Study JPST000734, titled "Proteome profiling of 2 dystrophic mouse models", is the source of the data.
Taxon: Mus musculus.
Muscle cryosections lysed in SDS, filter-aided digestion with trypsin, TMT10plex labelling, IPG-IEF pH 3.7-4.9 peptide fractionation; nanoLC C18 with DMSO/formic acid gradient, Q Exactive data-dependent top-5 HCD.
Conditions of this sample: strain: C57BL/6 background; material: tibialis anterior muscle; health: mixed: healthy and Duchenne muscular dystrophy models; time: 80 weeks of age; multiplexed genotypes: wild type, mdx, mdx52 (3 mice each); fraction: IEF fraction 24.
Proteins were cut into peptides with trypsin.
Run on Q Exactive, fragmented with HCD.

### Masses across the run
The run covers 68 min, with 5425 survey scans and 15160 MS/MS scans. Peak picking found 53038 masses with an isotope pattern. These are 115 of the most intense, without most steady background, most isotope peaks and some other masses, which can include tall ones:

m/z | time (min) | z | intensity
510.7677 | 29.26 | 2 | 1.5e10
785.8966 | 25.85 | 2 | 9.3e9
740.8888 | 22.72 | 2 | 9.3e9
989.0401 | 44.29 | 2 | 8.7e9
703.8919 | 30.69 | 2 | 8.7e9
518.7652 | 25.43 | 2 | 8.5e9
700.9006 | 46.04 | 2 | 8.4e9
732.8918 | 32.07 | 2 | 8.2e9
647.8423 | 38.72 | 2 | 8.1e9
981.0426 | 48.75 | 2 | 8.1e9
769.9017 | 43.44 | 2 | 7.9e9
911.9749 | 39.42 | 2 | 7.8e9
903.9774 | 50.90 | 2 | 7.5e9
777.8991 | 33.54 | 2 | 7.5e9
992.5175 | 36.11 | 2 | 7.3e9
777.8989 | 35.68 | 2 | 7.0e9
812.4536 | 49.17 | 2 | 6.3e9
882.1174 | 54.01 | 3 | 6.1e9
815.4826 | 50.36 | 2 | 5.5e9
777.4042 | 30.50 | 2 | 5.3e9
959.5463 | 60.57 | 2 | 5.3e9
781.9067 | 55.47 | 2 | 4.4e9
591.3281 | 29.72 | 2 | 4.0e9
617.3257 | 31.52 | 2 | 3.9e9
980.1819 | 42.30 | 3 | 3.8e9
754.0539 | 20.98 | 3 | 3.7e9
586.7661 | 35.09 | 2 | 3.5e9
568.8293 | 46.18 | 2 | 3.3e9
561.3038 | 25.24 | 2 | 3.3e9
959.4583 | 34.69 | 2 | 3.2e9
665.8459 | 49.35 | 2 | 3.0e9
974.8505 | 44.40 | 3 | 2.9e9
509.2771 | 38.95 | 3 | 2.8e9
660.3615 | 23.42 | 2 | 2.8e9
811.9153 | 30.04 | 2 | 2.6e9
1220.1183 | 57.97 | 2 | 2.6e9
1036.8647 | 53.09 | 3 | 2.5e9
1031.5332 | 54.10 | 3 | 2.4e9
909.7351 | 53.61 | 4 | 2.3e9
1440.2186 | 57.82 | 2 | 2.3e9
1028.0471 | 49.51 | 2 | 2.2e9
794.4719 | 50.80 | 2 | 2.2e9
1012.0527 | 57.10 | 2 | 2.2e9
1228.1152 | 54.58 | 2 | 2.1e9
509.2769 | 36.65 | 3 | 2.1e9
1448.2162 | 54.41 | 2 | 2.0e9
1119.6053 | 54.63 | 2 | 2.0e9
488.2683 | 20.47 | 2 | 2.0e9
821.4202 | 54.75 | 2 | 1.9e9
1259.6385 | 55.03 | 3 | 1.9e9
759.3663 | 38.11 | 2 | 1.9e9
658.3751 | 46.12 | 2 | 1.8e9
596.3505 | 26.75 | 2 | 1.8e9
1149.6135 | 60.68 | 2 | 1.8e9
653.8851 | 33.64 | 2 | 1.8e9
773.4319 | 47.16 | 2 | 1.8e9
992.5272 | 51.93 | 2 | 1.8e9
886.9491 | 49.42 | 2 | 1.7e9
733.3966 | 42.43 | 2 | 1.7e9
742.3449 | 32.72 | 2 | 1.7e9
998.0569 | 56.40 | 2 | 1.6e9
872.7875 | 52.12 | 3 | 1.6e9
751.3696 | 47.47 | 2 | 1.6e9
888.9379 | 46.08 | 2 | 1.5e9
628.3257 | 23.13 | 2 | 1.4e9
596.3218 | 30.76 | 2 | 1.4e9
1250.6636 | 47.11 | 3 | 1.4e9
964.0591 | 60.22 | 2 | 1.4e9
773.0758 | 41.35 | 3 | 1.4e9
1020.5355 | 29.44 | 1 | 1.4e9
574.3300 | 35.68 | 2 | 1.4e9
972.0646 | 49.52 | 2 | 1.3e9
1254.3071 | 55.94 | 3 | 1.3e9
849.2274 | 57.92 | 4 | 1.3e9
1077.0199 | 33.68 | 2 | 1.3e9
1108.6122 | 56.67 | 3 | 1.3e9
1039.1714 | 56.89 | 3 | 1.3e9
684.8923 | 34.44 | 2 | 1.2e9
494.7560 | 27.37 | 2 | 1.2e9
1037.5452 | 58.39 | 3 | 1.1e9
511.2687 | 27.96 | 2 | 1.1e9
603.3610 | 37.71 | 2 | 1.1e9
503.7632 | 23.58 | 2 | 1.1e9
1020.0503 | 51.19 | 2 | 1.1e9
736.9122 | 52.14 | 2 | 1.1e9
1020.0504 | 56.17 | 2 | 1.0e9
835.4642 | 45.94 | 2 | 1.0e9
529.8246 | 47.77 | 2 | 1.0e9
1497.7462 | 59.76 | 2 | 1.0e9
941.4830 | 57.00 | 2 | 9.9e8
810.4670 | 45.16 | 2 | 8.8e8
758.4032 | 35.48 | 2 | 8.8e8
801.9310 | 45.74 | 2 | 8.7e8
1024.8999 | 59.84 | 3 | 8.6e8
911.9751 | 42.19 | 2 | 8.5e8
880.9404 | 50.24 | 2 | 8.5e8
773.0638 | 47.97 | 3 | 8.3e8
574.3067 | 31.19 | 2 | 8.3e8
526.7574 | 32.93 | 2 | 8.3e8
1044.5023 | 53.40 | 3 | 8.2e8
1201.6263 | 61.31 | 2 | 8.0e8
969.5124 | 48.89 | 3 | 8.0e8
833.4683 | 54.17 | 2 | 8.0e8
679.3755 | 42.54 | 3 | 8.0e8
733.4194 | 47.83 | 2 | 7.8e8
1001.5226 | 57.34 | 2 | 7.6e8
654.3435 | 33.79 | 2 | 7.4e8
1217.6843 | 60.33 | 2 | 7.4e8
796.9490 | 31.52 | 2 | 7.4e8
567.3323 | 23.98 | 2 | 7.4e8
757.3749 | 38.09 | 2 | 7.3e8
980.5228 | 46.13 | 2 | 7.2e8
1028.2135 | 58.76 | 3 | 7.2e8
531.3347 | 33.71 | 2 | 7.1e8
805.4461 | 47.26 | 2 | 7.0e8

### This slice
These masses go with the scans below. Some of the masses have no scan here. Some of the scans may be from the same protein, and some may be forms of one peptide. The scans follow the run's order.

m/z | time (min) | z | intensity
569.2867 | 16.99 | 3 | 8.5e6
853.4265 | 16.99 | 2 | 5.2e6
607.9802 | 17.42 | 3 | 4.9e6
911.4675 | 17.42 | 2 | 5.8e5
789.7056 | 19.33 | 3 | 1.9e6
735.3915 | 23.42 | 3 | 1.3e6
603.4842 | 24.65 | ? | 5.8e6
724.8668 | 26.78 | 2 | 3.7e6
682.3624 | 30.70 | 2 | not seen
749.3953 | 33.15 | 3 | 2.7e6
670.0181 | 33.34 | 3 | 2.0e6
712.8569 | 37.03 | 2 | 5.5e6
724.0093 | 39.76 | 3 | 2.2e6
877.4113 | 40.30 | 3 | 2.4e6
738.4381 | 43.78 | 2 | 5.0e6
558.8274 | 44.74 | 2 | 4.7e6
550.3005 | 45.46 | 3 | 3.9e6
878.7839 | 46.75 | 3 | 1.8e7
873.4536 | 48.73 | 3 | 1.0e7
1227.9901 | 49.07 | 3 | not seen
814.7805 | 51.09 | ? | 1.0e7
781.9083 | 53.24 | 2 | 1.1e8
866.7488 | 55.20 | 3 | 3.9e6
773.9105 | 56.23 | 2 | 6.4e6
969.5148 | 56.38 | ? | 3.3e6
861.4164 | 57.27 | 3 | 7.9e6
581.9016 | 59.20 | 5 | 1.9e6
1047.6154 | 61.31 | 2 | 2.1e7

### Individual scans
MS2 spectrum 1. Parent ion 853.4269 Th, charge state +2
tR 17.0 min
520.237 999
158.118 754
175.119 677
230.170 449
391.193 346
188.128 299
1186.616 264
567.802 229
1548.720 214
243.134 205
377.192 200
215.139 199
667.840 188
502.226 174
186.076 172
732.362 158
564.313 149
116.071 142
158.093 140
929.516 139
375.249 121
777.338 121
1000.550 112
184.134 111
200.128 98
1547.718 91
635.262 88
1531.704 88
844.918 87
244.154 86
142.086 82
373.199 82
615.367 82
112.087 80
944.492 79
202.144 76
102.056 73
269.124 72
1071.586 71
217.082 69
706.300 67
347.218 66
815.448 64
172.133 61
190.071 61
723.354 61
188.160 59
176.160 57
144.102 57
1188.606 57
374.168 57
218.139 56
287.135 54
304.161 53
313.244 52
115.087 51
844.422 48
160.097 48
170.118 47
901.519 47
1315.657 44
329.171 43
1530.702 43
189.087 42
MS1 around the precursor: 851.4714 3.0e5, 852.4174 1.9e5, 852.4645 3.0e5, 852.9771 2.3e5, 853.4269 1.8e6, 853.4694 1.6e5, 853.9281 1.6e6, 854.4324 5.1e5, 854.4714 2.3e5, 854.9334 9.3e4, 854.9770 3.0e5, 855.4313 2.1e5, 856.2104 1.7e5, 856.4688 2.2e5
Peptide: LEEAEK(+229.16)AADESER 99%
Protein: Tropomyosin alpha-1 chain (Tpm1, P58771) (or a close relative)
Marked peaks: 175.12 y1, 304.16 y2, 391.19 y3, 520.24 y4, 635.26 y5, 706.30 y6, 777.34 y7, 567.80 y8++, 667.84 y10++, 732.36 y11++, 243.13 b2, 929.52 b6, 1000.55 b7, 1071.59 b8, 1186.62 b9, 1315.66 b10, 158.09 y1-NH3, 287.14 y2-NH3, 374.17 y3-NH3, 502.23 y4-H2O, 723.35 y11-H2O++, 215.14 a2, 901.52 a6, 844.42 prec-H2O++, 844.92 prec-NH3++, 189.09 int ES-CO, 217.08 int ES, 615.37 int K(+229.16)AAD, 102.06 E immonium, 112.09 R-NH3 immonium, 230.17 whole tag

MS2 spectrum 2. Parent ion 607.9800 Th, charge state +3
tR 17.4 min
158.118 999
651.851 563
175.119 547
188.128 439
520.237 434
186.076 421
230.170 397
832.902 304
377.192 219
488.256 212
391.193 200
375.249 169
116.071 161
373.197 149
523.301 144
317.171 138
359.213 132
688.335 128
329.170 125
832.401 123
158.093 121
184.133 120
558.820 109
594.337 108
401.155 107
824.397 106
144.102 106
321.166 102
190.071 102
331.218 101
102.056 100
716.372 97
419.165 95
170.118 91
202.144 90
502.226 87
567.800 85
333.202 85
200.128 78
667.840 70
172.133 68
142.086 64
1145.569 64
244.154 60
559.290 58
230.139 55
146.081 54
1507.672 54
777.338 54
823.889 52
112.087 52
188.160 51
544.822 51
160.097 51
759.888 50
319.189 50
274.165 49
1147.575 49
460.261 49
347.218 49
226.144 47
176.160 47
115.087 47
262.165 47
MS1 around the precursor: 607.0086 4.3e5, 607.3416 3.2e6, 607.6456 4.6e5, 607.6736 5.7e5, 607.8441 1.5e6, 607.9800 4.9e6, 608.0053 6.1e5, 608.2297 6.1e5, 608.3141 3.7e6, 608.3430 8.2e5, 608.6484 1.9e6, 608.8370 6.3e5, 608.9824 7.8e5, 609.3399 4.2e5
Against scan 1, this peptide measures about 116.08 Da heavier. Shared peaks include scan 1's y1, y3, y4, y7, y8++ and y10++. Moved by the same mass: scan 1's b2 to 359.21 (b1 here).
Peptide: (+229.16)-EEAEK(+229.16)AADESER 99%
Protein: Tropomyosin alpha-1 chain (Tpm1, P58771) (or a close relative)
Marked peaks: 175.12 y1, 391.19 y3, 520.24 y4, 777.34 y7, 567.80 y8++, 667.84 y10++, 359.21 b1, 488.26 b2, 559.29 b3, 688.34 b4, 523.30 b5++, 558.82 b6++, 594.34 b7++, 651.85 b8++, 716.37 b9++, 759.89 b10++, 158.09 y1-NH3, 502.23 y4-H2O, 331.22 a1, 460.26 a2, 102.06 E immonium, 112.09 R-NH3 immonium, 230.17 whole tag

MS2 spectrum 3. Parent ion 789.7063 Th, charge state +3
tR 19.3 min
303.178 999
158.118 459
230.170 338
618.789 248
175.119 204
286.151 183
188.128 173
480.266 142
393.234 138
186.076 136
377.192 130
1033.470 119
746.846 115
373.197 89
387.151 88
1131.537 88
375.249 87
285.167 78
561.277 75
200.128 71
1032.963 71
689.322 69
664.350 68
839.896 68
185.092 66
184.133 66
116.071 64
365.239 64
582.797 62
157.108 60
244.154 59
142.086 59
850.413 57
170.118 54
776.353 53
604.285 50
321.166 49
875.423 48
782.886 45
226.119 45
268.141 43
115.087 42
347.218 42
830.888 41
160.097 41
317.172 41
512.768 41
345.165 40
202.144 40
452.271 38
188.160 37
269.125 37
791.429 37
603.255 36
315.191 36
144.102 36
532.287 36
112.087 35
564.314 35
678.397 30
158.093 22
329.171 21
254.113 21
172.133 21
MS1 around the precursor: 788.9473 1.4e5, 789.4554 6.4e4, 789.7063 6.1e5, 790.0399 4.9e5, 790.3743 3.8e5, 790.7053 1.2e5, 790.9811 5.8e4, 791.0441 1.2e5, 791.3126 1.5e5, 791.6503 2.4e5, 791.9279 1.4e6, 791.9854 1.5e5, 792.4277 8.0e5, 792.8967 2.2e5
Peptide: (+229.16)-YSPSGERDDAGQVSPSSDQR 99%
Protein: Synemin (Synm, Q70IV5)
Marked peaks: 175.12 y1, 303.18 y2, 689.32 y6, 345.17 y6++, 776.35 y7, 875.42 y8, 1131.54 y11, 393.23 b1, 480.27 b2, 664.35 b4, 850.41 b6, 561.28 b8++, 618.79 b9++, 746.85 b12++, 839.90 b14++, 1032.96 b18++, 157.11 y1-H2O, 158.09 y1-NH3, 285.17 y2-H2O, 286.15 y2-NH3, 830.89 b14-H2O++, 365.24 a1, 452.27 a2, 185.09 int SP, 387.15 int PSSD, 112.09 R-NH3 immonium, 230.17 whole tag, 1033.47 b18++ 13C

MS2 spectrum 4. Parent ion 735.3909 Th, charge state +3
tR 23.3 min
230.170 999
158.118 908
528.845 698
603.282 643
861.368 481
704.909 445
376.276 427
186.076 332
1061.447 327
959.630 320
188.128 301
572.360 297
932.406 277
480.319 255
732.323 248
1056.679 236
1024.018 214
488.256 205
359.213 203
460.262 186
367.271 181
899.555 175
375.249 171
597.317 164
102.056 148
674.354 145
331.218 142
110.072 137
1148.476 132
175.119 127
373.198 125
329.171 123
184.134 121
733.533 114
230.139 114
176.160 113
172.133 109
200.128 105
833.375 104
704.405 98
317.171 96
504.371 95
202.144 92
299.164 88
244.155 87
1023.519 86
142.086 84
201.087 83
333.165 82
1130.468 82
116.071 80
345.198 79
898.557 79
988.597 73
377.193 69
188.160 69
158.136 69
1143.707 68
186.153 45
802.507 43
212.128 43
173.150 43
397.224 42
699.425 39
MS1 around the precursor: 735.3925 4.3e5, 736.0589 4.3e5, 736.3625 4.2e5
Peptide: (+229.16)-EEDEEAESPPEK(+229.16)K(+229.16) 99%
Protein: Nuclear ubiquitous casein and cyclin-dependent kinase substrate 1 (Nucks1, Q80XU3)
Marked peaks: 376.28 y1, 733.53 y2, 367.27 y2++, 959.63 y4, 480.32 y4++, 1056.68 y5, 528.85 y5++, 1143.71 y6, 572.36 y6++, 359.21 b1, 488.26 b2, 603.28 b3, 732.32 b4, 861.37 b5, 932.41 b6, 1061.45 b7, 1148.48 b8, 1130.47 b8-H2O, 331.22 a1, 460.26 a2, 833.38 a5, 201.09 int EA, 102.06 E immonium, 230.17 whole tag

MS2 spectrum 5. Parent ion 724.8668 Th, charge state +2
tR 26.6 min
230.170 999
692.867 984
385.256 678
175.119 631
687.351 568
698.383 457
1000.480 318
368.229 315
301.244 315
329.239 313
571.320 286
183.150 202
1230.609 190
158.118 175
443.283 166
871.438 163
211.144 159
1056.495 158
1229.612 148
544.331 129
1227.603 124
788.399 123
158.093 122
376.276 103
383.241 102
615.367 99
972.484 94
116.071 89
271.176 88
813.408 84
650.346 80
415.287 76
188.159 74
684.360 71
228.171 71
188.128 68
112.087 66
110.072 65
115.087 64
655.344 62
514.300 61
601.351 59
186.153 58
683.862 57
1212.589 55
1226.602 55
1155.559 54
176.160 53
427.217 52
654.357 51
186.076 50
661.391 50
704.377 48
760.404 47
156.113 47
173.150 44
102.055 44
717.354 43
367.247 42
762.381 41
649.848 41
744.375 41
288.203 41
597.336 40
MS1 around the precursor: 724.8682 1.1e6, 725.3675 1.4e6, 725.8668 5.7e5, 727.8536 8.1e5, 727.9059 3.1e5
Peptide: (+229.16)-VNEDTM(+15.99)EPLR 99%
Protein: Long-chain fatty acid transport protein 1 (Slc27a1, Q60714)
Marked peaks: 175.12 y1, 288.20 y2, 385.26 y3, 514.30 y4, 762.38 y6, 329.24 b1, 443.28 b2, 687.35 b4, 788.40 b5, 158.09 y1-NH3, 271.18 y2-NH3, 367.25 y3-H2O, 368.23 y3-NH3, 597.34 y5-CH4SO, 698.38 y6-CH4SO, 744.38 y6-H2O, 813.41 y7-CH4SO, 1056.50 y9-CH4SO, 871.44 b6-CH4SO, 1000.48 b7-CH4SO, 301.24 a1, 415.29 a2, 544.33 a3, 760.40 a5, 692.87 prec-CH4SO++, 102.06 E immonium, 112.09 R-NH3 immonium, 230.17 whole tag

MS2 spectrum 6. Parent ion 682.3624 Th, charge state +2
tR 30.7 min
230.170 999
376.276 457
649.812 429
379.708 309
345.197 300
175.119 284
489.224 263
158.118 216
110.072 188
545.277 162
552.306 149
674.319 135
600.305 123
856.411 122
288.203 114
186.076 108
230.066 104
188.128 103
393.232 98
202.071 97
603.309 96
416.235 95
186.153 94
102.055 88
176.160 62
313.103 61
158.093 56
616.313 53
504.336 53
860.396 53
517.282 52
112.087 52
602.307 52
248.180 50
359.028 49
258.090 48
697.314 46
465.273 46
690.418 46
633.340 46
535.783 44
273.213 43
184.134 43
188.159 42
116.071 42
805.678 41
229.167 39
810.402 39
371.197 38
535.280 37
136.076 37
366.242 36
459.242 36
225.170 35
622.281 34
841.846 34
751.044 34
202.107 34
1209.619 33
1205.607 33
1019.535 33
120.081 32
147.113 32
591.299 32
Peptide: (+229.16)-DAEEWQK(+229.16) 90%
Protein: CDK5 regulatory subunit-associated protein 2 (Cdk5rap2, Q8K389)
Marked peaks: 376.28 y1, 504.34 y2, 690.42 y3, 1019.54 y6, 345.20 b1, 416.24 b2, 545.28 b3, 674.32 b4, 860.40 b5, 517.28 a3, 102.06 E immonium, 230.17 whole tag

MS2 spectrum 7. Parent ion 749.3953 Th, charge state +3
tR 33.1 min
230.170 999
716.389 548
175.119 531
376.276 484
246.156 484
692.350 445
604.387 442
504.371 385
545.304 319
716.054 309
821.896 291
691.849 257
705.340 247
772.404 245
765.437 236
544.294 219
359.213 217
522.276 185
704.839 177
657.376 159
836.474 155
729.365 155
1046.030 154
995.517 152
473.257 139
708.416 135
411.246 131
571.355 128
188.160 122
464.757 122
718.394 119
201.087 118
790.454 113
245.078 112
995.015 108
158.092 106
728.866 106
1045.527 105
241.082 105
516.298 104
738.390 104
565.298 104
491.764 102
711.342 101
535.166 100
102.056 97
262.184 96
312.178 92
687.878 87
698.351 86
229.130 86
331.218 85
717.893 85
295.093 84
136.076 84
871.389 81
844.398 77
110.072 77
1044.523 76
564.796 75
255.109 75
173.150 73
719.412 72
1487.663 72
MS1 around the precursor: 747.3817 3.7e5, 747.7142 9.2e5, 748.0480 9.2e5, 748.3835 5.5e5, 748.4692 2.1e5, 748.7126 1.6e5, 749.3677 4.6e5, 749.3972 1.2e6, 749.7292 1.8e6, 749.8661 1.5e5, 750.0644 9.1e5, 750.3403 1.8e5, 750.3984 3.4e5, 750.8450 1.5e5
Peptide: (+229.16)-ENAIDRAEQAEADK(+100.02)K(+229.16) 45%; or (+229.16)-ENALDRAEQAEADK(+100.02)K(+229.16) 45%
Mass alone cannot separate the I and L versions.
Protein: Tropomyosin alpha-1 chain (Tpm1, P58771) (or a close relative)
Marked peaks for the first candidate: 376.28 y1, 604.39 y2, 719.41 y3, 790.45 y4, 359.21 b1, 473.26 b2, 544.29 b3, 657.38 b4, 772.40 b5, 464.76 b6++, 564.80 b8++, 728.87 b11++, 821.90 b13++, 491.76 b7-NH3++, 331.22 a1, 516.30 a3, 102.06 E immonium, 230.17 whole tag, 565.30 b8++ 13C, 729.37 b11++ 13C

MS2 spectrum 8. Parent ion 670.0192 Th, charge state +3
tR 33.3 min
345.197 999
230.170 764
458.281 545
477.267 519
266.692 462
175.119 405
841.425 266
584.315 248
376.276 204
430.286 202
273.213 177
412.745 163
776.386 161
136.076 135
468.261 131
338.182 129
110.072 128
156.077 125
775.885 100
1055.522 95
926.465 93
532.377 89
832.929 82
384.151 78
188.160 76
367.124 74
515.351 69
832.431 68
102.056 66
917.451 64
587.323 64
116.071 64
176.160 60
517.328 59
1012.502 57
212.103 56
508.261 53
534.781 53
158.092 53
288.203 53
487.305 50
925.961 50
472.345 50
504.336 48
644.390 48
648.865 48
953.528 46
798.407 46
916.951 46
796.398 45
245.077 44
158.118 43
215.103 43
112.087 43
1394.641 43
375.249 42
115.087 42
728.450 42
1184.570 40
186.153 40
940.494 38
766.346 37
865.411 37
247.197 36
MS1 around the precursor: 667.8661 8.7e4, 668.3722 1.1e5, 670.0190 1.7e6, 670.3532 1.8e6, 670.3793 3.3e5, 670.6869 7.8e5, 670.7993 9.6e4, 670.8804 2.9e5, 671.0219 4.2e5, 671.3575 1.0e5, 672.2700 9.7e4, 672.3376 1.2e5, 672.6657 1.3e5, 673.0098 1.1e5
Peptide: (+229.16)-DLPNGDVDEYEK(+229.16)R 99%
Protein: ATP-dependent RNA helicase DDX50 (Ddx50, Q99MJ9)
Marked peaks: 175.12 y1, 532.38 y2, 266.69 y2++, 412.75 y4++, 953.53 y5, 477.27 y5++, 534.78 y6++, 584.32 y7++, 775.89 y11++, 832.43 y12++, 345.20 b1, 458.28 b2, 841.43 b6, 940.49 b7, 1055.52 b8, 1184.57 b9, 158.09 y1-NH3, 515.35 y2-NH3, 644.39 y3-NH3, 468.26 y5-H2O++, 430.29 a2, 212.10 int PN, 215.10 int DV, 245.08 int DE, 384.15 int PNGD, 487.31 int EK(+229.16), 102.06 E immonium, 112.09 R-NH3 immonium, 136.08 Y immonium, 230.17 whole tag, 776.39 y11++ 13C, 832.93 y12++ 13C

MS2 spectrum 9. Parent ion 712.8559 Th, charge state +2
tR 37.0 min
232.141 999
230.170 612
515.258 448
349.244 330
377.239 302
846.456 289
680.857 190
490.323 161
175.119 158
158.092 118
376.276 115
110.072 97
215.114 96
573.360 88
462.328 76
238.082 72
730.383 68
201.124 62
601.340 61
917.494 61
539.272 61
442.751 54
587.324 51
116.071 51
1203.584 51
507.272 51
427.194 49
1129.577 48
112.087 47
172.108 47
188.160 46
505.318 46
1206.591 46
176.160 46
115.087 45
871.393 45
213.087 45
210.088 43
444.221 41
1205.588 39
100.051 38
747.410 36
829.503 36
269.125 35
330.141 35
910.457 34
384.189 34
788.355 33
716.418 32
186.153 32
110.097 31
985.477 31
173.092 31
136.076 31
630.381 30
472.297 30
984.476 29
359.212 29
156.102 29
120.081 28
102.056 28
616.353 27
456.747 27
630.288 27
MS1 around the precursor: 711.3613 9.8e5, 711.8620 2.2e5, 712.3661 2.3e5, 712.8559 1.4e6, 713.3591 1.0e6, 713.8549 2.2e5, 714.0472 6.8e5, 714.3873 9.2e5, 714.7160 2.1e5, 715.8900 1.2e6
Peptide: (+229.16)-FLM(+15.99)GTDAPDGR 99%
Protein: Inactive C-alpha-formylglycine-generating enzyme 2 (Sumf2, Q8BPG6)
Marked peaks: 175.12 y1, 232.14 y2, 444.22 y4, 515.26 y5, 630.29 y6, 788.36 y8, 377.24 b1, 490.32 b2, 910.46 b6, 158.09 y1-NH3, 215.11 y2-NH3, 330.14 y3-NH3, 427.19 y4-NH3, 871.39 y9-CH4SO, 984.48 y10-CH4SO, 573.36 b3-CH4SO, 630.38 b4-CH4SO, 846.46 b6-CH4SO, 917.49 b7-CH4SO, 1129.58 b9-CH4SO, 349.24 a1, 462.33 a2, 680.86 prec-CH4SO++, 213.09 int PD, 112.09 R-NH3 immonium, 120.08 F immonium, 230.17 whole tag, 985.48 y10-CH4SO 13C

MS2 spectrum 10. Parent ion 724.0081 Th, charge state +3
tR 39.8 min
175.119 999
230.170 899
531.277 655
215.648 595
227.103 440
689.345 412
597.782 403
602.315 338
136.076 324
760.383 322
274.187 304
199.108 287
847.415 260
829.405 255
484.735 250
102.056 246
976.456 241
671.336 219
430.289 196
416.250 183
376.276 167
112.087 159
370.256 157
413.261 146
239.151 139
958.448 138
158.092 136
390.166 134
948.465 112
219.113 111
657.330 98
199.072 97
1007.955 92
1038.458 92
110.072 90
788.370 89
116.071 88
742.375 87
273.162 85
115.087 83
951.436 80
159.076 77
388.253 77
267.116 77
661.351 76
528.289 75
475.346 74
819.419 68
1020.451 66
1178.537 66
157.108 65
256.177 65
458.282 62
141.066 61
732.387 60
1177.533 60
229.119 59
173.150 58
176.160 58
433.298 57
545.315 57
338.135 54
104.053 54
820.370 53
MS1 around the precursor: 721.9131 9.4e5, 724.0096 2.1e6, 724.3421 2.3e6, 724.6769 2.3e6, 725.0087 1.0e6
Peptide: (+229.16)-WDASASEPEYMEDVRR 99%
Protein: Mitofusin-1 (Mfn1, Q811U4)
Marked peaks: 175.12 y1, 430.29 y3, 215.65 y3++, 545.32 y4, 273.16 y4++, 484.74 y7++, 597.78 y9++, 820.37 y14++, 416.25 b1, 531.28 b2, 602.32 b3, 689.35 b4, 760.38 b5, 847.42 b6, 976.46 b7, 157.11 y1-H2O, 158.09 y1-NH3, 413.26 y3-NH3, 528.29 y4-NH3, 657.33 y5-NH3, 788.37 y6-NH3, 951.44 y7-NH3, 1177.53 y9-NH3, 671.34 b4-H2O, 742.38 b5-H2O, 829.41 b6-H2O, 958.45 b7-H2O, 388.25 a1, 661.35 a4, 732.39 a5, 819.42 a6, 948.47 a7, 141.07 int AS-H2O, 159.08 int AS, 199.11 int EP-CO, 227.10 int EP, 256.18 int VR, 390.17 int PEY, 102.06 E immonium, 104.05 M immonium, 112.09 R-NH3 immonium, 136.08 Y immonium, 230.17 whole tag, 1178.54 y9-NH3 13C

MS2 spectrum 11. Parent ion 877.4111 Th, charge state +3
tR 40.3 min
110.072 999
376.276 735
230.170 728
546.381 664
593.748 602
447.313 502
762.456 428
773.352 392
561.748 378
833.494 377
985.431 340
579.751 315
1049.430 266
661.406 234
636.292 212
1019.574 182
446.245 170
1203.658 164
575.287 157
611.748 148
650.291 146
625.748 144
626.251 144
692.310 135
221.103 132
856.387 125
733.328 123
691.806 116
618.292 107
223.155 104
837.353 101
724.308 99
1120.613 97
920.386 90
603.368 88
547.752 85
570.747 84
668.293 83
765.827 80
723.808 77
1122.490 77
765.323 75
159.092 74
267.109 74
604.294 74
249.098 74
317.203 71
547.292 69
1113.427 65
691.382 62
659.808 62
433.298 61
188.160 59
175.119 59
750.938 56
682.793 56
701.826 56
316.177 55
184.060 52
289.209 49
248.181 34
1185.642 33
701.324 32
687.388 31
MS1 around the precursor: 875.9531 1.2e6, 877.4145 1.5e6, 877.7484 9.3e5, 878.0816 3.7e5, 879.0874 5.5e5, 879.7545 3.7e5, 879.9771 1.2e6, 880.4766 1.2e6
Peptide: (+229.16)-SEEM(+31.99)DMEHIM(+15.99)TWATDVAK(+229.16) 60%; or (+229.16)-SEEMDM(+31.99)EHIM(+15.99)TWATDVAK(+229.16) 30%
The fragments leave the site open.
Protein: Mitogen-activated protein kinase kinase kinase 20 (Map3k20, Q9ESL4)
Marked peaks for the first candidate: 376.28 y1, 447.31 y2, 546.38 y3, 661.41 y4, 762.46 y5, 833.49 y6, 1019.57 y7, 1120.61 y8, 317.20 b1, 446.25 b2, 575.29 b3, 1113.43 b7, 625.75 b8++, 1203.66 y9-CH4SO, 289.21 a1, 547.29 a3, 249.10 int EH-H2O, 267.11 int EH, 110.07 H immonium, 159.09 W immonium, 230.17 whole tag, 626.25 b8++ 13C

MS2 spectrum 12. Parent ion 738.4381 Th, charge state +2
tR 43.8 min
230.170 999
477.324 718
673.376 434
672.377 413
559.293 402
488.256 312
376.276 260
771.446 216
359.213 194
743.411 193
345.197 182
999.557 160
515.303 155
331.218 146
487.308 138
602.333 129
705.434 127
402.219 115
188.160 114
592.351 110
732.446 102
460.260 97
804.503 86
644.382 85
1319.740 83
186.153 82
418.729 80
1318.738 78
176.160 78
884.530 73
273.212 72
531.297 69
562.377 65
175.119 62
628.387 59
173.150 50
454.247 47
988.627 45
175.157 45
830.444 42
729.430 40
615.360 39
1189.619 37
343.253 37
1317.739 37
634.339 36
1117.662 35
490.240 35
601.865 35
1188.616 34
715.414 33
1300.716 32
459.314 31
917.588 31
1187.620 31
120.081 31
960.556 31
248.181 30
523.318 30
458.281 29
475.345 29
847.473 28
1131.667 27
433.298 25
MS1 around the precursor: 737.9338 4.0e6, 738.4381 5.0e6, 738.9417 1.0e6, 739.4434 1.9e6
Peptide: (+229.16)-EEALVLDTK(+229.16) 99%
Protein: Protein unc-45 homolog B (Unc45b, Q8CGY6)
Marked peaks: 376.28 y1, 477.32 y2, 592.35 y3, 705.43 y4, 804.50 y5, 917.59 y6, 988.63 y7, 1117.66 y8, 359.21 b1, 488.26 b2, 559.29 b3, 672.38 b4, 771.45 b5, 884.53 b6, 999.56 b7, 459.31 y2-H2O, 331.22 a1, 460.26 a2, 531.30 a3, 644.38 a4, 729.43 prec-H2O++, 230.17 whole tag

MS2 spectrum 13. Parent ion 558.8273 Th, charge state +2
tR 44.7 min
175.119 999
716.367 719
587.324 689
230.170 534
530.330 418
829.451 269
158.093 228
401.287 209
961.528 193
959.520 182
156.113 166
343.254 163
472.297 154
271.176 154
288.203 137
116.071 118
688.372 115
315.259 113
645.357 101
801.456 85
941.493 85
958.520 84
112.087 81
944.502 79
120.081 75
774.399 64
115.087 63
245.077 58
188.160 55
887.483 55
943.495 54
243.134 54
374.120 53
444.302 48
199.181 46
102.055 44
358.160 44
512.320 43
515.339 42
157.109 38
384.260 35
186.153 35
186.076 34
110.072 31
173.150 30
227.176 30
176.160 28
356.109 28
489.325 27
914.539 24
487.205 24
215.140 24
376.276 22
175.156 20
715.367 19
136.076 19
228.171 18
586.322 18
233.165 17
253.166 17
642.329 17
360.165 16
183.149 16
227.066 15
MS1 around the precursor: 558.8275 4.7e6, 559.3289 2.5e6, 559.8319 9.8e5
Peptide: (+229.16)-LEDELLR 98%
Protein: Synemin (Synm, Q70IV5) (or a close relative)
Marked peaks: 175.12 y1, 288.20 y2, 401.29 y3, 530.33 y4, 645.36 y5, 774.40 y6, 343.25 b1, 472.30 b2, 587.32 b3, 716.37 b4, 829.45 b5, 157.11 y1-H2O, 158.09 y1-NH3, 271.18 y2-NH3, 384.26 y3-NH3, 512.32 y4-H2O, 315.26 a1, 444.30 a2, 688.37 a4, 801.46 a5, 199.18 int LL-CO, 215.14 int EL-CO, 227.07 int ED-H2O, 227.18 int LL, 243.13 int EL, 245.08 int ED, 356.11 int EDE-H2O, 358.16 int DEL, 374.12 int EDE, 487.21 int EDEL, 102.06 E immonium, 112.09 R-NH3 immonium, 230.17 whole tag

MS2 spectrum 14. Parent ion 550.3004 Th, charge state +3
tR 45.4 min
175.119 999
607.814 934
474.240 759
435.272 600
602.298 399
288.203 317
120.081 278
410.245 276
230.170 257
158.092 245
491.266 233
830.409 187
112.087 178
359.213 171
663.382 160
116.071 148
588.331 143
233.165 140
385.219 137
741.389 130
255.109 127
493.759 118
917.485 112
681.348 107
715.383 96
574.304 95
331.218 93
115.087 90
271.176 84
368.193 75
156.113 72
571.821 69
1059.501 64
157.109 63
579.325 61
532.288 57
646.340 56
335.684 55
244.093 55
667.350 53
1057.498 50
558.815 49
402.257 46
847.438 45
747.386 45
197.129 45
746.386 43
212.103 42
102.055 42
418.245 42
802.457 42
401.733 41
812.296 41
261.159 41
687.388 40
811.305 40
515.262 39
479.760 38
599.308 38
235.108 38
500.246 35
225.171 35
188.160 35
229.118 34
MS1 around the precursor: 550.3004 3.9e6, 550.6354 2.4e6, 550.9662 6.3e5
Peptide: (+229.16)-EDQIDRLDFIR 99%
Protein: Mitofusin-1 (Mfn1, Q811U4)
Marked peaks: 175.12 y1, 288.20 y2, 435.27 y3, 663.38 y5, 410.25 y6++, 588.33 y9++, 359.21 b1, 474.24 b2, 602.30 b3, 715.38 b4, 830.41 b5, 493.76 b6++, 607.81 b8++, 681.35 b9++, 157.11 y1-H2O, 158.09 y1-NH3, 271.18 y2-NH3, 418.25 y3-NH3, 532.29 y4-H2O, 802.46 y6-NH3, 401.73 y6-NH3++, 917.49 y7-NH3, 579.33 y9-H2O++, 331.22 a1, 574.30 a3, 687.39 a4, 229.12 int ID, 233.17 int FI-CO, 244.09 int DQ, 261.16 int FI, 385.22 int IDR, 500.25 int DRLD, 102.06 E immonium, 112.09 R-NH3 immonium, 120.08 F immonium, 230.17 whole tag

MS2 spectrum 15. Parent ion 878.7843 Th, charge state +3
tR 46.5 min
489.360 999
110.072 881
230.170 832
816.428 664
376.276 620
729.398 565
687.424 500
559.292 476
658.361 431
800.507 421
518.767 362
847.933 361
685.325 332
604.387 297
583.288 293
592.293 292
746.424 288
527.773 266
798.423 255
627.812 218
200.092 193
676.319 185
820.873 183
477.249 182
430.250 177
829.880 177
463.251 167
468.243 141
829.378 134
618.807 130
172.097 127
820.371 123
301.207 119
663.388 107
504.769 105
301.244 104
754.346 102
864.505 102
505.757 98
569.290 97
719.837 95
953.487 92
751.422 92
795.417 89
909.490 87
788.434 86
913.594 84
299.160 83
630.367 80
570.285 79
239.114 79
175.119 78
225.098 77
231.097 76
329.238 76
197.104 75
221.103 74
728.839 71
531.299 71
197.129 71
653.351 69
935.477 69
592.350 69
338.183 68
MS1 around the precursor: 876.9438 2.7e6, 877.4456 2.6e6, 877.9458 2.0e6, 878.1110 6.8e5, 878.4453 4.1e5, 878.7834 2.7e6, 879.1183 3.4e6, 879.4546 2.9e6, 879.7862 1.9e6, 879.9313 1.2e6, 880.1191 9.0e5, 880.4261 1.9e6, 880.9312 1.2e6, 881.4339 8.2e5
Peptide: (+229.16)-AEEVASHTEADSSNIIM(+15.99)DLK(+229.16) 99%
Protein: Isoform 3 of Titin (Ttn, A2ASS6-3)
Marked peaks: 376.28 y1, 489.36 y2, 604.39 y3, 751.42 y4, 864.51 y5, 301.21 b1, 430.25 b2, 559.29 b3, 658.36 b4, 729.40 b5, 816.43 b6, 953.49 b7, 477.25 b7++, 527.77 b8++, 592.29 b9++, 627.81 b10++, 685.33 b11++, 728.84 b12++, 829.38 b14++, 687.42 y4-CH4SO, 800.51 y5-CH4SO, 913.59 y6-CH4SO, 798.42 b6-H2O, 935.48 b7-H2O, 468.24 b7-H2O++, 518.77 b8-H2O++, 583.29 b9-H2O++, 618.81 b10-H2O++, 676.32 b11-H2O++, 719.84 b12-H2O++, 820.37 b14-H2O++, 820.87 b14-NH3++, 531.30 a3, 630.37 a4, 788.43 a6, 197.10 int SH-CO, 221.10 int HT-H2O, 225.10 int SH, 231.10 int TE, 239.11 int HT, 110.07 H immonium, 230.17 whole tag, 829.88 b14++ 13C

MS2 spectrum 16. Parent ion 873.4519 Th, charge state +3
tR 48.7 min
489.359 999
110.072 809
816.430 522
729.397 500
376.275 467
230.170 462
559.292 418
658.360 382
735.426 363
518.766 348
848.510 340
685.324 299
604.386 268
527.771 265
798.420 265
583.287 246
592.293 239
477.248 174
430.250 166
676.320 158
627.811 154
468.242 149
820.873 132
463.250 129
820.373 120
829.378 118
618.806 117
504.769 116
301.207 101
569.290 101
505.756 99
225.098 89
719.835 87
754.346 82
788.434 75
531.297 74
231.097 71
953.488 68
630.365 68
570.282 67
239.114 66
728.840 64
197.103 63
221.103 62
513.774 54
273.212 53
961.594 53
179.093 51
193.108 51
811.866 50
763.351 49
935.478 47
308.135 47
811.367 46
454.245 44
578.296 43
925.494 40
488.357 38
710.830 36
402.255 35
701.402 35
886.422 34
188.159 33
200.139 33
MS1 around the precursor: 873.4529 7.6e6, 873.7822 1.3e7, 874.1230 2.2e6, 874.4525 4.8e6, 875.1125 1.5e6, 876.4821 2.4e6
Compared with scan 15, the neutral mass is about 16.00 Da lighter. Shared peaks include that scan's b9++, b10++, b11++, b12++, b14++, y1, y2 and y3. Moved by the same mass: scan 15's y4 to 735.43, y5 to 848.51.
Peptide: (+229.16)-AEEVASHTEADSSNIIMDLK(+229.16) 99%
Protein: Isoform 3 of Titin (Ttn, A2ASS6-3)
Marked peaks: 376.28 y1, 489.36 y2, 604.39 y3, 735.43 y4, 848.51 y5, 961.59 y6, 301.21 b1, 430.25 b2, 559.29 b3, 658.36 b4, 729.40 b5, 816.43 b6, 953.49 b7, 477.25 b7++, 527.77 b8++, 592.29 b9++, 627.81 b10++, 685.32 b11++, 728.84 b12++, 829.38 b14++, 798.42 b6-H2O, 935.48 b7-H2O, 468.24 b7-H2O++, 518.77 b8-H2O++, 583.29 b9-H2O++, 618.81 b10-H2O++, 676.32 b11-H2O++, 719.84 b12-H2O++, 763.35 b13-H2O++, 820.37 b14-H2O++, 820.87 b14-NH3++, 273.21 a1, 402.26 a2, 531.30 a3, 630.37 a4, 701.40 a5, 788.43 a6, 925.49 a7, 197.10 int SH-CO, 221.10 int HT-H2O, 225.10 int SH, 231.10 int TE, 239.11 int HT, 110.07 H immonium, 230.17 whole tag

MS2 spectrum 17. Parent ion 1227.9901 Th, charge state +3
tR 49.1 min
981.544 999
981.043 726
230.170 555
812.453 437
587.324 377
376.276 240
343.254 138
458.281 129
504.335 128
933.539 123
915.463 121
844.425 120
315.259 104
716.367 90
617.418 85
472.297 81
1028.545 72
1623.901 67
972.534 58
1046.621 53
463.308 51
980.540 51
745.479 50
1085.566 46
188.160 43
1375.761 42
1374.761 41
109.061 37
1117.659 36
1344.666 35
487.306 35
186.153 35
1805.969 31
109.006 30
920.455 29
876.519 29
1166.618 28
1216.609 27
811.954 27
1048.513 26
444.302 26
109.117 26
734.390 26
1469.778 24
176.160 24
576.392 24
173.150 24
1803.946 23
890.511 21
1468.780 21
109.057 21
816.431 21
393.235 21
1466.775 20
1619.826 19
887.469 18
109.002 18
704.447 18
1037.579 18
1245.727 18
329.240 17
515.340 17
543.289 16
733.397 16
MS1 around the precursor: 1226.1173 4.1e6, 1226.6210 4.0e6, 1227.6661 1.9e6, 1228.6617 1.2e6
Peptide: (+229.16)-IN(+0.98)PVC(+57.02)PADLVIDHSIQVDFNRRADSLQK(+229.16) at M+2 85%
Protein: Cytoplasmic aconitate hydratase (Aco1, P28271)
Marked peaks: 376.28 y1, 504.34 y2, 617.42 y3, 704.45 y4, 890.51 y6, 1046.62 y7, 1805.97 y13, 343.25 b1, 458.28 b2, 487.31 y2-NH3, 315.26 a1, 230.17 whole tag

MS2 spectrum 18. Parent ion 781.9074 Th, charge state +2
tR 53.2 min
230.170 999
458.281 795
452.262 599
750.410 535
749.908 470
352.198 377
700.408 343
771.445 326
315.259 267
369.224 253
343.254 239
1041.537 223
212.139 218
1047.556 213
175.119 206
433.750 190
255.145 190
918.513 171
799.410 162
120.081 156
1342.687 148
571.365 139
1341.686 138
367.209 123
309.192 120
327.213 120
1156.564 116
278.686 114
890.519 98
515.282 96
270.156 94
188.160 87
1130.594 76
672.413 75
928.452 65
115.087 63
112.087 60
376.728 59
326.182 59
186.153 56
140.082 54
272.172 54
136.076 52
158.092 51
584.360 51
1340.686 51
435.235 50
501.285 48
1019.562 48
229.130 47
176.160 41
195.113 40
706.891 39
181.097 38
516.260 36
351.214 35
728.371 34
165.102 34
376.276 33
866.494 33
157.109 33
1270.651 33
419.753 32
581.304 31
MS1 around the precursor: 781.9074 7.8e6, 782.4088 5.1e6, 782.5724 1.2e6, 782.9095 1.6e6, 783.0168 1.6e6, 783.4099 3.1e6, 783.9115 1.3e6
Peptide: (+229.16)-IDLEAFEM(+15.99)PPR 99%
Protein: Isoform 3 of Titin (Ttn, A2ASS6-3) (or a close relative)
Marked peaks: 175.12 y1, 272.17 y2, 369.22 y3, 516.26 y4, 343.25 b1, 458.28 b2, 571.37 b3, 700.41 b4, 771.45 b5, 918.51 b6, 1047.56 b7, 157.11 y1-H2O, 158.09 y1-NH3, 255.15 y2-NH3, 351.21 y3-H2O, 352.20 y3-NH3, 452.26 y4-CH4SO, 581.30 y5-CH4SO, 728.37 y6-CH4SO, 799.41 y7-CH4SO, 928.45 y8-CH4SO, 1041.54 y9-CH4SO, 1156.56 y10-CH4SO, 1130.59 b8-CH4SO, 315.26 a1, 672.41 a4, 890.52 a6, 1019.56 a7, 749.91 prec-CH4SO++, 112.09 R-NH3 immonium, 120.08 F immonium, 230.17 whole tag, 750.41 prec-CH4SO++ 13C

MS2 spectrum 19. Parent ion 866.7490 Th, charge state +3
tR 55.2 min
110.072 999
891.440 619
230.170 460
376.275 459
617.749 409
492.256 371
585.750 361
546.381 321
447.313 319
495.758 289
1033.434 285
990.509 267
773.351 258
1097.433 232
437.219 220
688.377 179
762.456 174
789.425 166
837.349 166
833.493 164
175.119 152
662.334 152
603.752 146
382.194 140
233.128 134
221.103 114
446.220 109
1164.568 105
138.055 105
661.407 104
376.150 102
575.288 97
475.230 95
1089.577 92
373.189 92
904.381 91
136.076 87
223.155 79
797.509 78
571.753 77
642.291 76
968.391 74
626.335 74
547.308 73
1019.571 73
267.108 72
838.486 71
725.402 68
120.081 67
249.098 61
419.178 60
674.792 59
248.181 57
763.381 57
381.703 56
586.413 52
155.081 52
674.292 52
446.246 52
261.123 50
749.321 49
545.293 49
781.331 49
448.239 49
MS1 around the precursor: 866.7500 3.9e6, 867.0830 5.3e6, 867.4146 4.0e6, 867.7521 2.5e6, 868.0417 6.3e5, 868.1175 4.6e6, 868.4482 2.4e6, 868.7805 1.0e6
Peptide: (+229.16)-SEEM(+15.99)DMEHIMTWATDVAK(+229.16) 99%
Protein: Mitogen-activated protein kinase kinase kinase 20 (Map3k20, Q9ESL4)
Marked peaks: 376.28 y1, 447.31 y2, 546.38 y3, 661.41 y4, 762.46 y5, 833.49 y6, 1019.57 y7, 626.34 y9++, 446.25 b2, 575.29 b3, 837.35 b5, 968.39 b6, 1097.43 b7, 617.75 b8++, 674.29 b9++, 773.35 b5-CH4SO, 1033.43 b7-CH4SO, 781.33 b11-H2O++, 382.19 int HIM, 110.07 H immonium, 230.17 whole tag, 674.79 b9++ 13C

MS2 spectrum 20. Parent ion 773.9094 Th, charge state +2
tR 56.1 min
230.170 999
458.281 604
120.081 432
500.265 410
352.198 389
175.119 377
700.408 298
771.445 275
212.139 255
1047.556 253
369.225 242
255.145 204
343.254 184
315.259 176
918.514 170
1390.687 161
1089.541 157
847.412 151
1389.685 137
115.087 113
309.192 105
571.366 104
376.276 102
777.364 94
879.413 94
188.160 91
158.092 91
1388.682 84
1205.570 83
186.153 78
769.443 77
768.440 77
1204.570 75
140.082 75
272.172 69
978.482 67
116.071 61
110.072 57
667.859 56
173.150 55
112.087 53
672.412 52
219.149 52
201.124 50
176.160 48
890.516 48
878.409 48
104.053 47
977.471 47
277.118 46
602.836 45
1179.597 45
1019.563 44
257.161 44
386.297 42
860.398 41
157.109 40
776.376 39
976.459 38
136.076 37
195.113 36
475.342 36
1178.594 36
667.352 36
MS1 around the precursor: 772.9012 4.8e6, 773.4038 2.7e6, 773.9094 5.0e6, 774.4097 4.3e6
Against scan 18, this peptide measures about 16.00 Da lighter. The peaks in common include that scan's b3, b4, b5, b6, b7, y1, y2 and y3. Moved by the same mass: that scan's y4 to 500.27.
Peptide: (+229.16)-IDLEAFEMPPR 99%
Protein: Isoform 3 of Titin (Ttn, A2ASS6-3) (or a close relative)
Marked peaks: 175.12 y1, 272.17 y2, 369.23 y3, 500.27 y4, 776.38 y6, 847.41 y7, 976.46 y8, 1089.54 y9, 1204.57 y10, 343.25 b1, 458.28 b2, 571.37 b3, 700.41 b4, 771.45 b5, 918.51 b6, 1047.56 b7, 1178.59 b8, 157.11 y1-H2O, 158.09 y1-NH3, 255.15 y2-NH3, 352.20 y3-NH3, 315.26 a1, 672.41 a4, 890.52 a6, 1019.56 a7, 195.11 int PP, 277.12 int FE, 104.05 M immonium, 112.09 R-NH3 immonium, 120.08 F immonium, 230.17 whole tag, 977.47 y8 13C, 1179.60 b8 13C, 1205.57 y10 13C

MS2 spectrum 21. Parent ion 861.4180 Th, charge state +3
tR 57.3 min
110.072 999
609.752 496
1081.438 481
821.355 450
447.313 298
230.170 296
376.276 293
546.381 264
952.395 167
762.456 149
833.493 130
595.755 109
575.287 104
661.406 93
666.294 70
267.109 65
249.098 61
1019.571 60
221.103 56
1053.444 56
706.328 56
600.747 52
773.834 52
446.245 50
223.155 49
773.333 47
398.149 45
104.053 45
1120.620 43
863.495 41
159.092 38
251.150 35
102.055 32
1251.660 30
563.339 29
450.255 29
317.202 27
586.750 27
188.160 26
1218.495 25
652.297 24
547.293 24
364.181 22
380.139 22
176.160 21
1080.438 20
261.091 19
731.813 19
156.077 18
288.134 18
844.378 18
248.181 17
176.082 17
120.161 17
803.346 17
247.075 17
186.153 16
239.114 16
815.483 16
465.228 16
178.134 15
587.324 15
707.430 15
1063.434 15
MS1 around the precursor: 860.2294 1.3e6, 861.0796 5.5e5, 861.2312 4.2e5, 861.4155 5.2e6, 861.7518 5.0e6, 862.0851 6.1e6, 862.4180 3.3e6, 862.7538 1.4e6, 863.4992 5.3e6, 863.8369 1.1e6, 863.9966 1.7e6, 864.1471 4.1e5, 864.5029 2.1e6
Against scan 19, this peptide measures about 15.99 Da lighter. The peaks in common include scan 19's b3, y1, y2, y3, y4, y5, y6 and y7. Moved by the same mass, divided by the ion's charge: that scan's b5 to 821.36, b6 to 952.40, b7 to 1081.44, b8++ to 609.75, b9++ to 666.29.
Peptide: (+229.16)-SEEMDMEHIMTWATDVAK(+229.16) 99%
Protein: Mitogen-activated protein kinase kinase kinase 20 (Map3k20, Q9ESL4)
Marked peaks: 376.28 y1, 447.31 y2, 546.38 y3, 661.41 y4, 762.46 y5, 833.49 y6, 1019.57 y7, 1120.62 y8, 1251.66 y9, 317.20 b1, 446.25 b2, 575.29 b3, 706.33 b4, 821.36 b5, 952.40 b6, 1081.44 b7, 1218.50 b8, 609.75 b8++, 666.29 b9++, 731.81 b10++, 815.48 y6-H2O, 803.35 b5-H2O, 1063.43 b7-H2O, 600.75 b8-H2O++, 773.33 b11-H2O++, 547.29 a3, 1053.44 a7, 223.16 int HI-CO, 239.11 int EH-CO, 247.08 int MD, 249.10 int EH-H2O, 251.15 int HI, 261.09 int EM, 267.11 int EH, 288.13 int TW, 380.14 int MEH-H2O, 398.15 int MEH, 102.06 E immonium, 104.05 M immonium, 110.07 H immonium, 159.09 W immonium, 230.17 whole tag, 773.83 b11-H2O++ 13C

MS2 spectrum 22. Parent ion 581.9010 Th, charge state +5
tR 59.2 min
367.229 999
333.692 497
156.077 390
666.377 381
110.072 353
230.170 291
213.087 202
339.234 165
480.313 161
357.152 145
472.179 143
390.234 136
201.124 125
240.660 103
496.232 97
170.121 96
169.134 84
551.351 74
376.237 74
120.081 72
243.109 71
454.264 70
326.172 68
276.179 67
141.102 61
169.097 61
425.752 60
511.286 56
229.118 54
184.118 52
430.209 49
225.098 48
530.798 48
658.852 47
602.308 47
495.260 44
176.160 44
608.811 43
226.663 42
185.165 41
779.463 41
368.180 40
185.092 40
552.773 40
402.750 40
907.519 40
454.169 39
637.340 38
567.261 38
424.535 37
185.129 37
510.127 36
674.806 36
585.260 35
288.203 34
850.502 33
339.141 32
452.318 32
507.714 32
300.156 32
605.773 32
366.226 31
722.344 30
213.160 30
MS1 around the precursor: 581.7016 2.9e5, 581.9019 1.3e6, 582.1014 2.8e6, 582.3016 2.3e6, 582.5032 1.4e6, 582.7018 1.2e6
Peptide: none found

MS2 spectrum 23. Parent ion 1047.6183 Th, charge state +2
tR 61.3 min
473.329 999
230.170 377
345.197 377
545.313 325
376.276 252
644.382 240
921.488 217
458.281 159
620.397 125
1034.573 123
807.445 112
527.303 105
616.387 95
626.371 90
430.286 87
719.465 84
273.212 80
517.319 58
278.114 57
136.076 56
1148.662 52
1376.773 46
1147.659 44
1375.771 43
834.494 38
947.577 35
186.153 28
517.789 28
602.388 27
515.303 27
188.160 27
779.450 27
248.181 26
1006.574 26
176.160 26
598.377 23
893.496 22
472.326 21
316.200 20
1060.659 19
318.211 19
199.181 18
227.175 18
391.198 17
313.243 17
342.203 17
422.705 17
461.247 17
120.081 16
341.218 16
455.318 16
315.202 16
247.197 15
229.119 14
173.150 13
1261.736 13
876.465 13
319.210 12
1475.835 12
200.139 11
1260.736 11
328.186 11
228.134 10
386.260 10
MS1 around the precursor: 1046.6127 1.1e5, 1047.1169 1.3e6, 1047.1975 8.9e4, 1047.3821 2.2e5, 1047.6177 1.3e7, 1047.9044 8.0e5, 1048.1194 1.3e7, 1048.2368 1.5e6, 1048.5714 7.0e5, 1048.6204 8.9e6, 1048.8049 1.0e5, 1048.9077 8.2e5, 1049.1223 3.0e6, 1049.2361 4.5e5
Peptide: (+229.16)-DLSVYNLLLDVFPK(+229.16) 99%
Protein: Evolutionarily conserved signaling intermediate in Toll pathway, mitochondrial (Ecsit, Q9QZH6)
Marked peaks: 376.28 y1, 473.33 y2, 620.40 y3, 719.47 y4, 834.49 y5, 947.58 y6, 1060.66 y7, 345.20 b1, 458.28 b2, 545.31 b3, 644.38 b4, 807.45 b5, 921.49 b6, 1034.57 b7, 1147.66 b8, 1260.74 b9, 1375.77 b10, 455.32 y2-H2O, 602.39 y3-H2O, 527.30 b3-H2O, 626.37 b4-H2O, 430.29 a2, 517.32 a3, 616.39 a4, 779.45 a5, 893.50 a6, 1006.57 a7, 199.18 int LL-CO, 200.14 int NL-CO, 227.18 int LL, 228.13 int NL, 229.12 int LD, 278.11 int YN, 328.19 int LDV, 341.22 int NLL, 342.20 int LLD, 391.20 int YNL, 120.08 F immonium, 136.08 Y immonium, 230.17 whole tag, 1148.66 b8 13C, 1261.74 b9 13C, 1376.77 b10 13C

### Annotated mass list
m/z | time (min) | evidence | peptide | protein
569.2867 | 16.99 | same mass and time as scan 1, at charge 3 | LEEAEK(+229.16)AADESER | Tpm1 (or a close relative)
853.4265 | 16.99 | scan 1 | LEEAEK(+229.16)AADESER | Tpm1 (or a close relative)
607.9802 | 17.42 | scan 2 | (+229.16)-EEAEK(+229.16)AADESER | Tpm1 (or a close relative)
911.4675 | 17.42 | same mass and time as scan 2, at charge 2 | (+229.16)-EEAEK(+229.16)AADESER | Tpm1 (or a close relative)
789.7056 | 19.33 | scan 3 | (+229.16)-YSPSGERDDAGQVSPSSDQR | Synm
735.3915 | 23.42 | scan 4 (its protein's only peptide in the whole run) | (+229.16)-EEDEEAESPPEK(+229.16)K(+229.16) | Nucks1 (rests on one peptide)
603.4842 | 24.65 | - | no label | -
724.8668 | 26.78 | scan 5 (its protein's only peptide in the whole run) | (+229.16)-VNEDTM(+15.99)EPLR | Slc27a1 (rests on one peptide)
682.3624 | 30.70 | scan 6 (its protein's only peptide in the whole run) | (+229.16)-DAEEWQK(+229.16) | Cdk5rap2 (rests on one peptide)
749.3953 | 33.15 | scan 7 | (+229.16)-ENAIDRAEQAEADK(+100.02)K(+229.16) (I or L uncertain) | Tpm1 (or a close relative)
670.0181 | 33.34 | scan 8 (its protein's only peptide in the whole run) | (+229.16)-DLPNGDVDEYEK(+229.16)R | Ddx50 (rests on one peptide)
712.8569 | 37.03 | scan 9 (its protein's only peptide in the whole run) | (+229.16)-FLM(+15.99)GTDAPDGR | Sumf2 (rests on one peptide)
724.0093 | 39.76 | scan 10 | (+229.16)-WDASASEPEYMEDVRR | Mfn1
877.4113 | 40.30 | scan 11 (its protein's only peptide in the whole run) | (+229.16)-SEEM(+31.99)DMEHIM(+15.99)TWATDVAK(+229.16) (site uncertain) | Map3k20 (rests on one peptide)
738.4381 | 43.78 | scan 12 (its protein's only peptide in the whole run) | (+229.16)-EEALVLDTK(+229.16) | Unc45b (rests on one peptide)
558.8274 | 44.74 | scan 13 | (+229.16)-LEDELLR | Synm (or a close relative)
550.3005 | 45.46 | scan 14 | (+229.16)-EDQIDRLDFIR | Mfn1
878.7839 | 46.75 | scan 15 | (+229.16)-AEEVASHTEADSSNIIM(+15.99)DLK(+229.16) | Ttn
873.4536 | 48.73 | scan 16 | (+229.16)-AEEVASHTEADSSNIIMDLK(+229.16) | Ttn
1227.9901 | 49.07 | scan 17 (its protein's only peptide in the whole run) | (+229.16)-IN(+0.98)PVC(+57.02)PADLVIDHSIQVDFNRRADSLQK(+229.16) at M+2 | Aco1 (rests on one peptide)
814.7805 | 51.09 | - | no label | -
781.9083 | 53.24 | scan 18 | (+229.16)-IDLEAFEM(+15.99)PPR | Ttn (or a close relative)
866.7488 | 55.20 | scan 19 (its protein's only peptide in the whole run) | (+229.16)-SEEM(+15.99)DMEHIMTWATDVAK(+229.16) | Map3k20 (rests on one peptide)
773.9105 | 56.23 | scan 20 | (+229.16)-IDLEAFEMPPR | Ttn (or a close relative)
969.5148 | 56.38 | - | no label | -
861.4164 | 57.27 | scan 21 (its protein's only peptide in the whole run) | (+229.16)-SEEMDMEHIMTWATDVAK(+229.16) | Map3k20 (rests on one peptide)
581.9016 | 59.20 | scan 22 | no label | -
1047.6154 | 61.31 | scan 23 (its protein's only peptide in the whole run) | (+229.16)-DLSVYNLLLDVFPK(+229.16) | Ecsit (rests on one peptide)

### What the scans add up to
- Scans 1, 2 and 7: 3 peptides of Tropomyosin alpha-1 chain (Tpm1, P58771). These scans cover residues 16-30 and 113-125 of its 284 residues. Each could also come from a close relative.
- Scans 3 and 13: 2 peptides of Synemin (Synm, Q70IV5). These scans cover residues 251-257 and 1074-1093 of its 1561 residues. 1 of the peptides could also come from a close relative.
- Scans 10 and 14: 2 peptides of Mitofusin-1 (Mfn1, Q811U4). These scans cover residues 239-254 and 374-384 of its 741 residues.
- Scans 15, 16, 18 and 20: 2 peptides of Isoform 3 of Titin (Ttn, A2ASS6-3). These scans cover residues 4464-4483 and 5275-5285 of its 5508 residues. 1 of the peptides could also come from a close relative.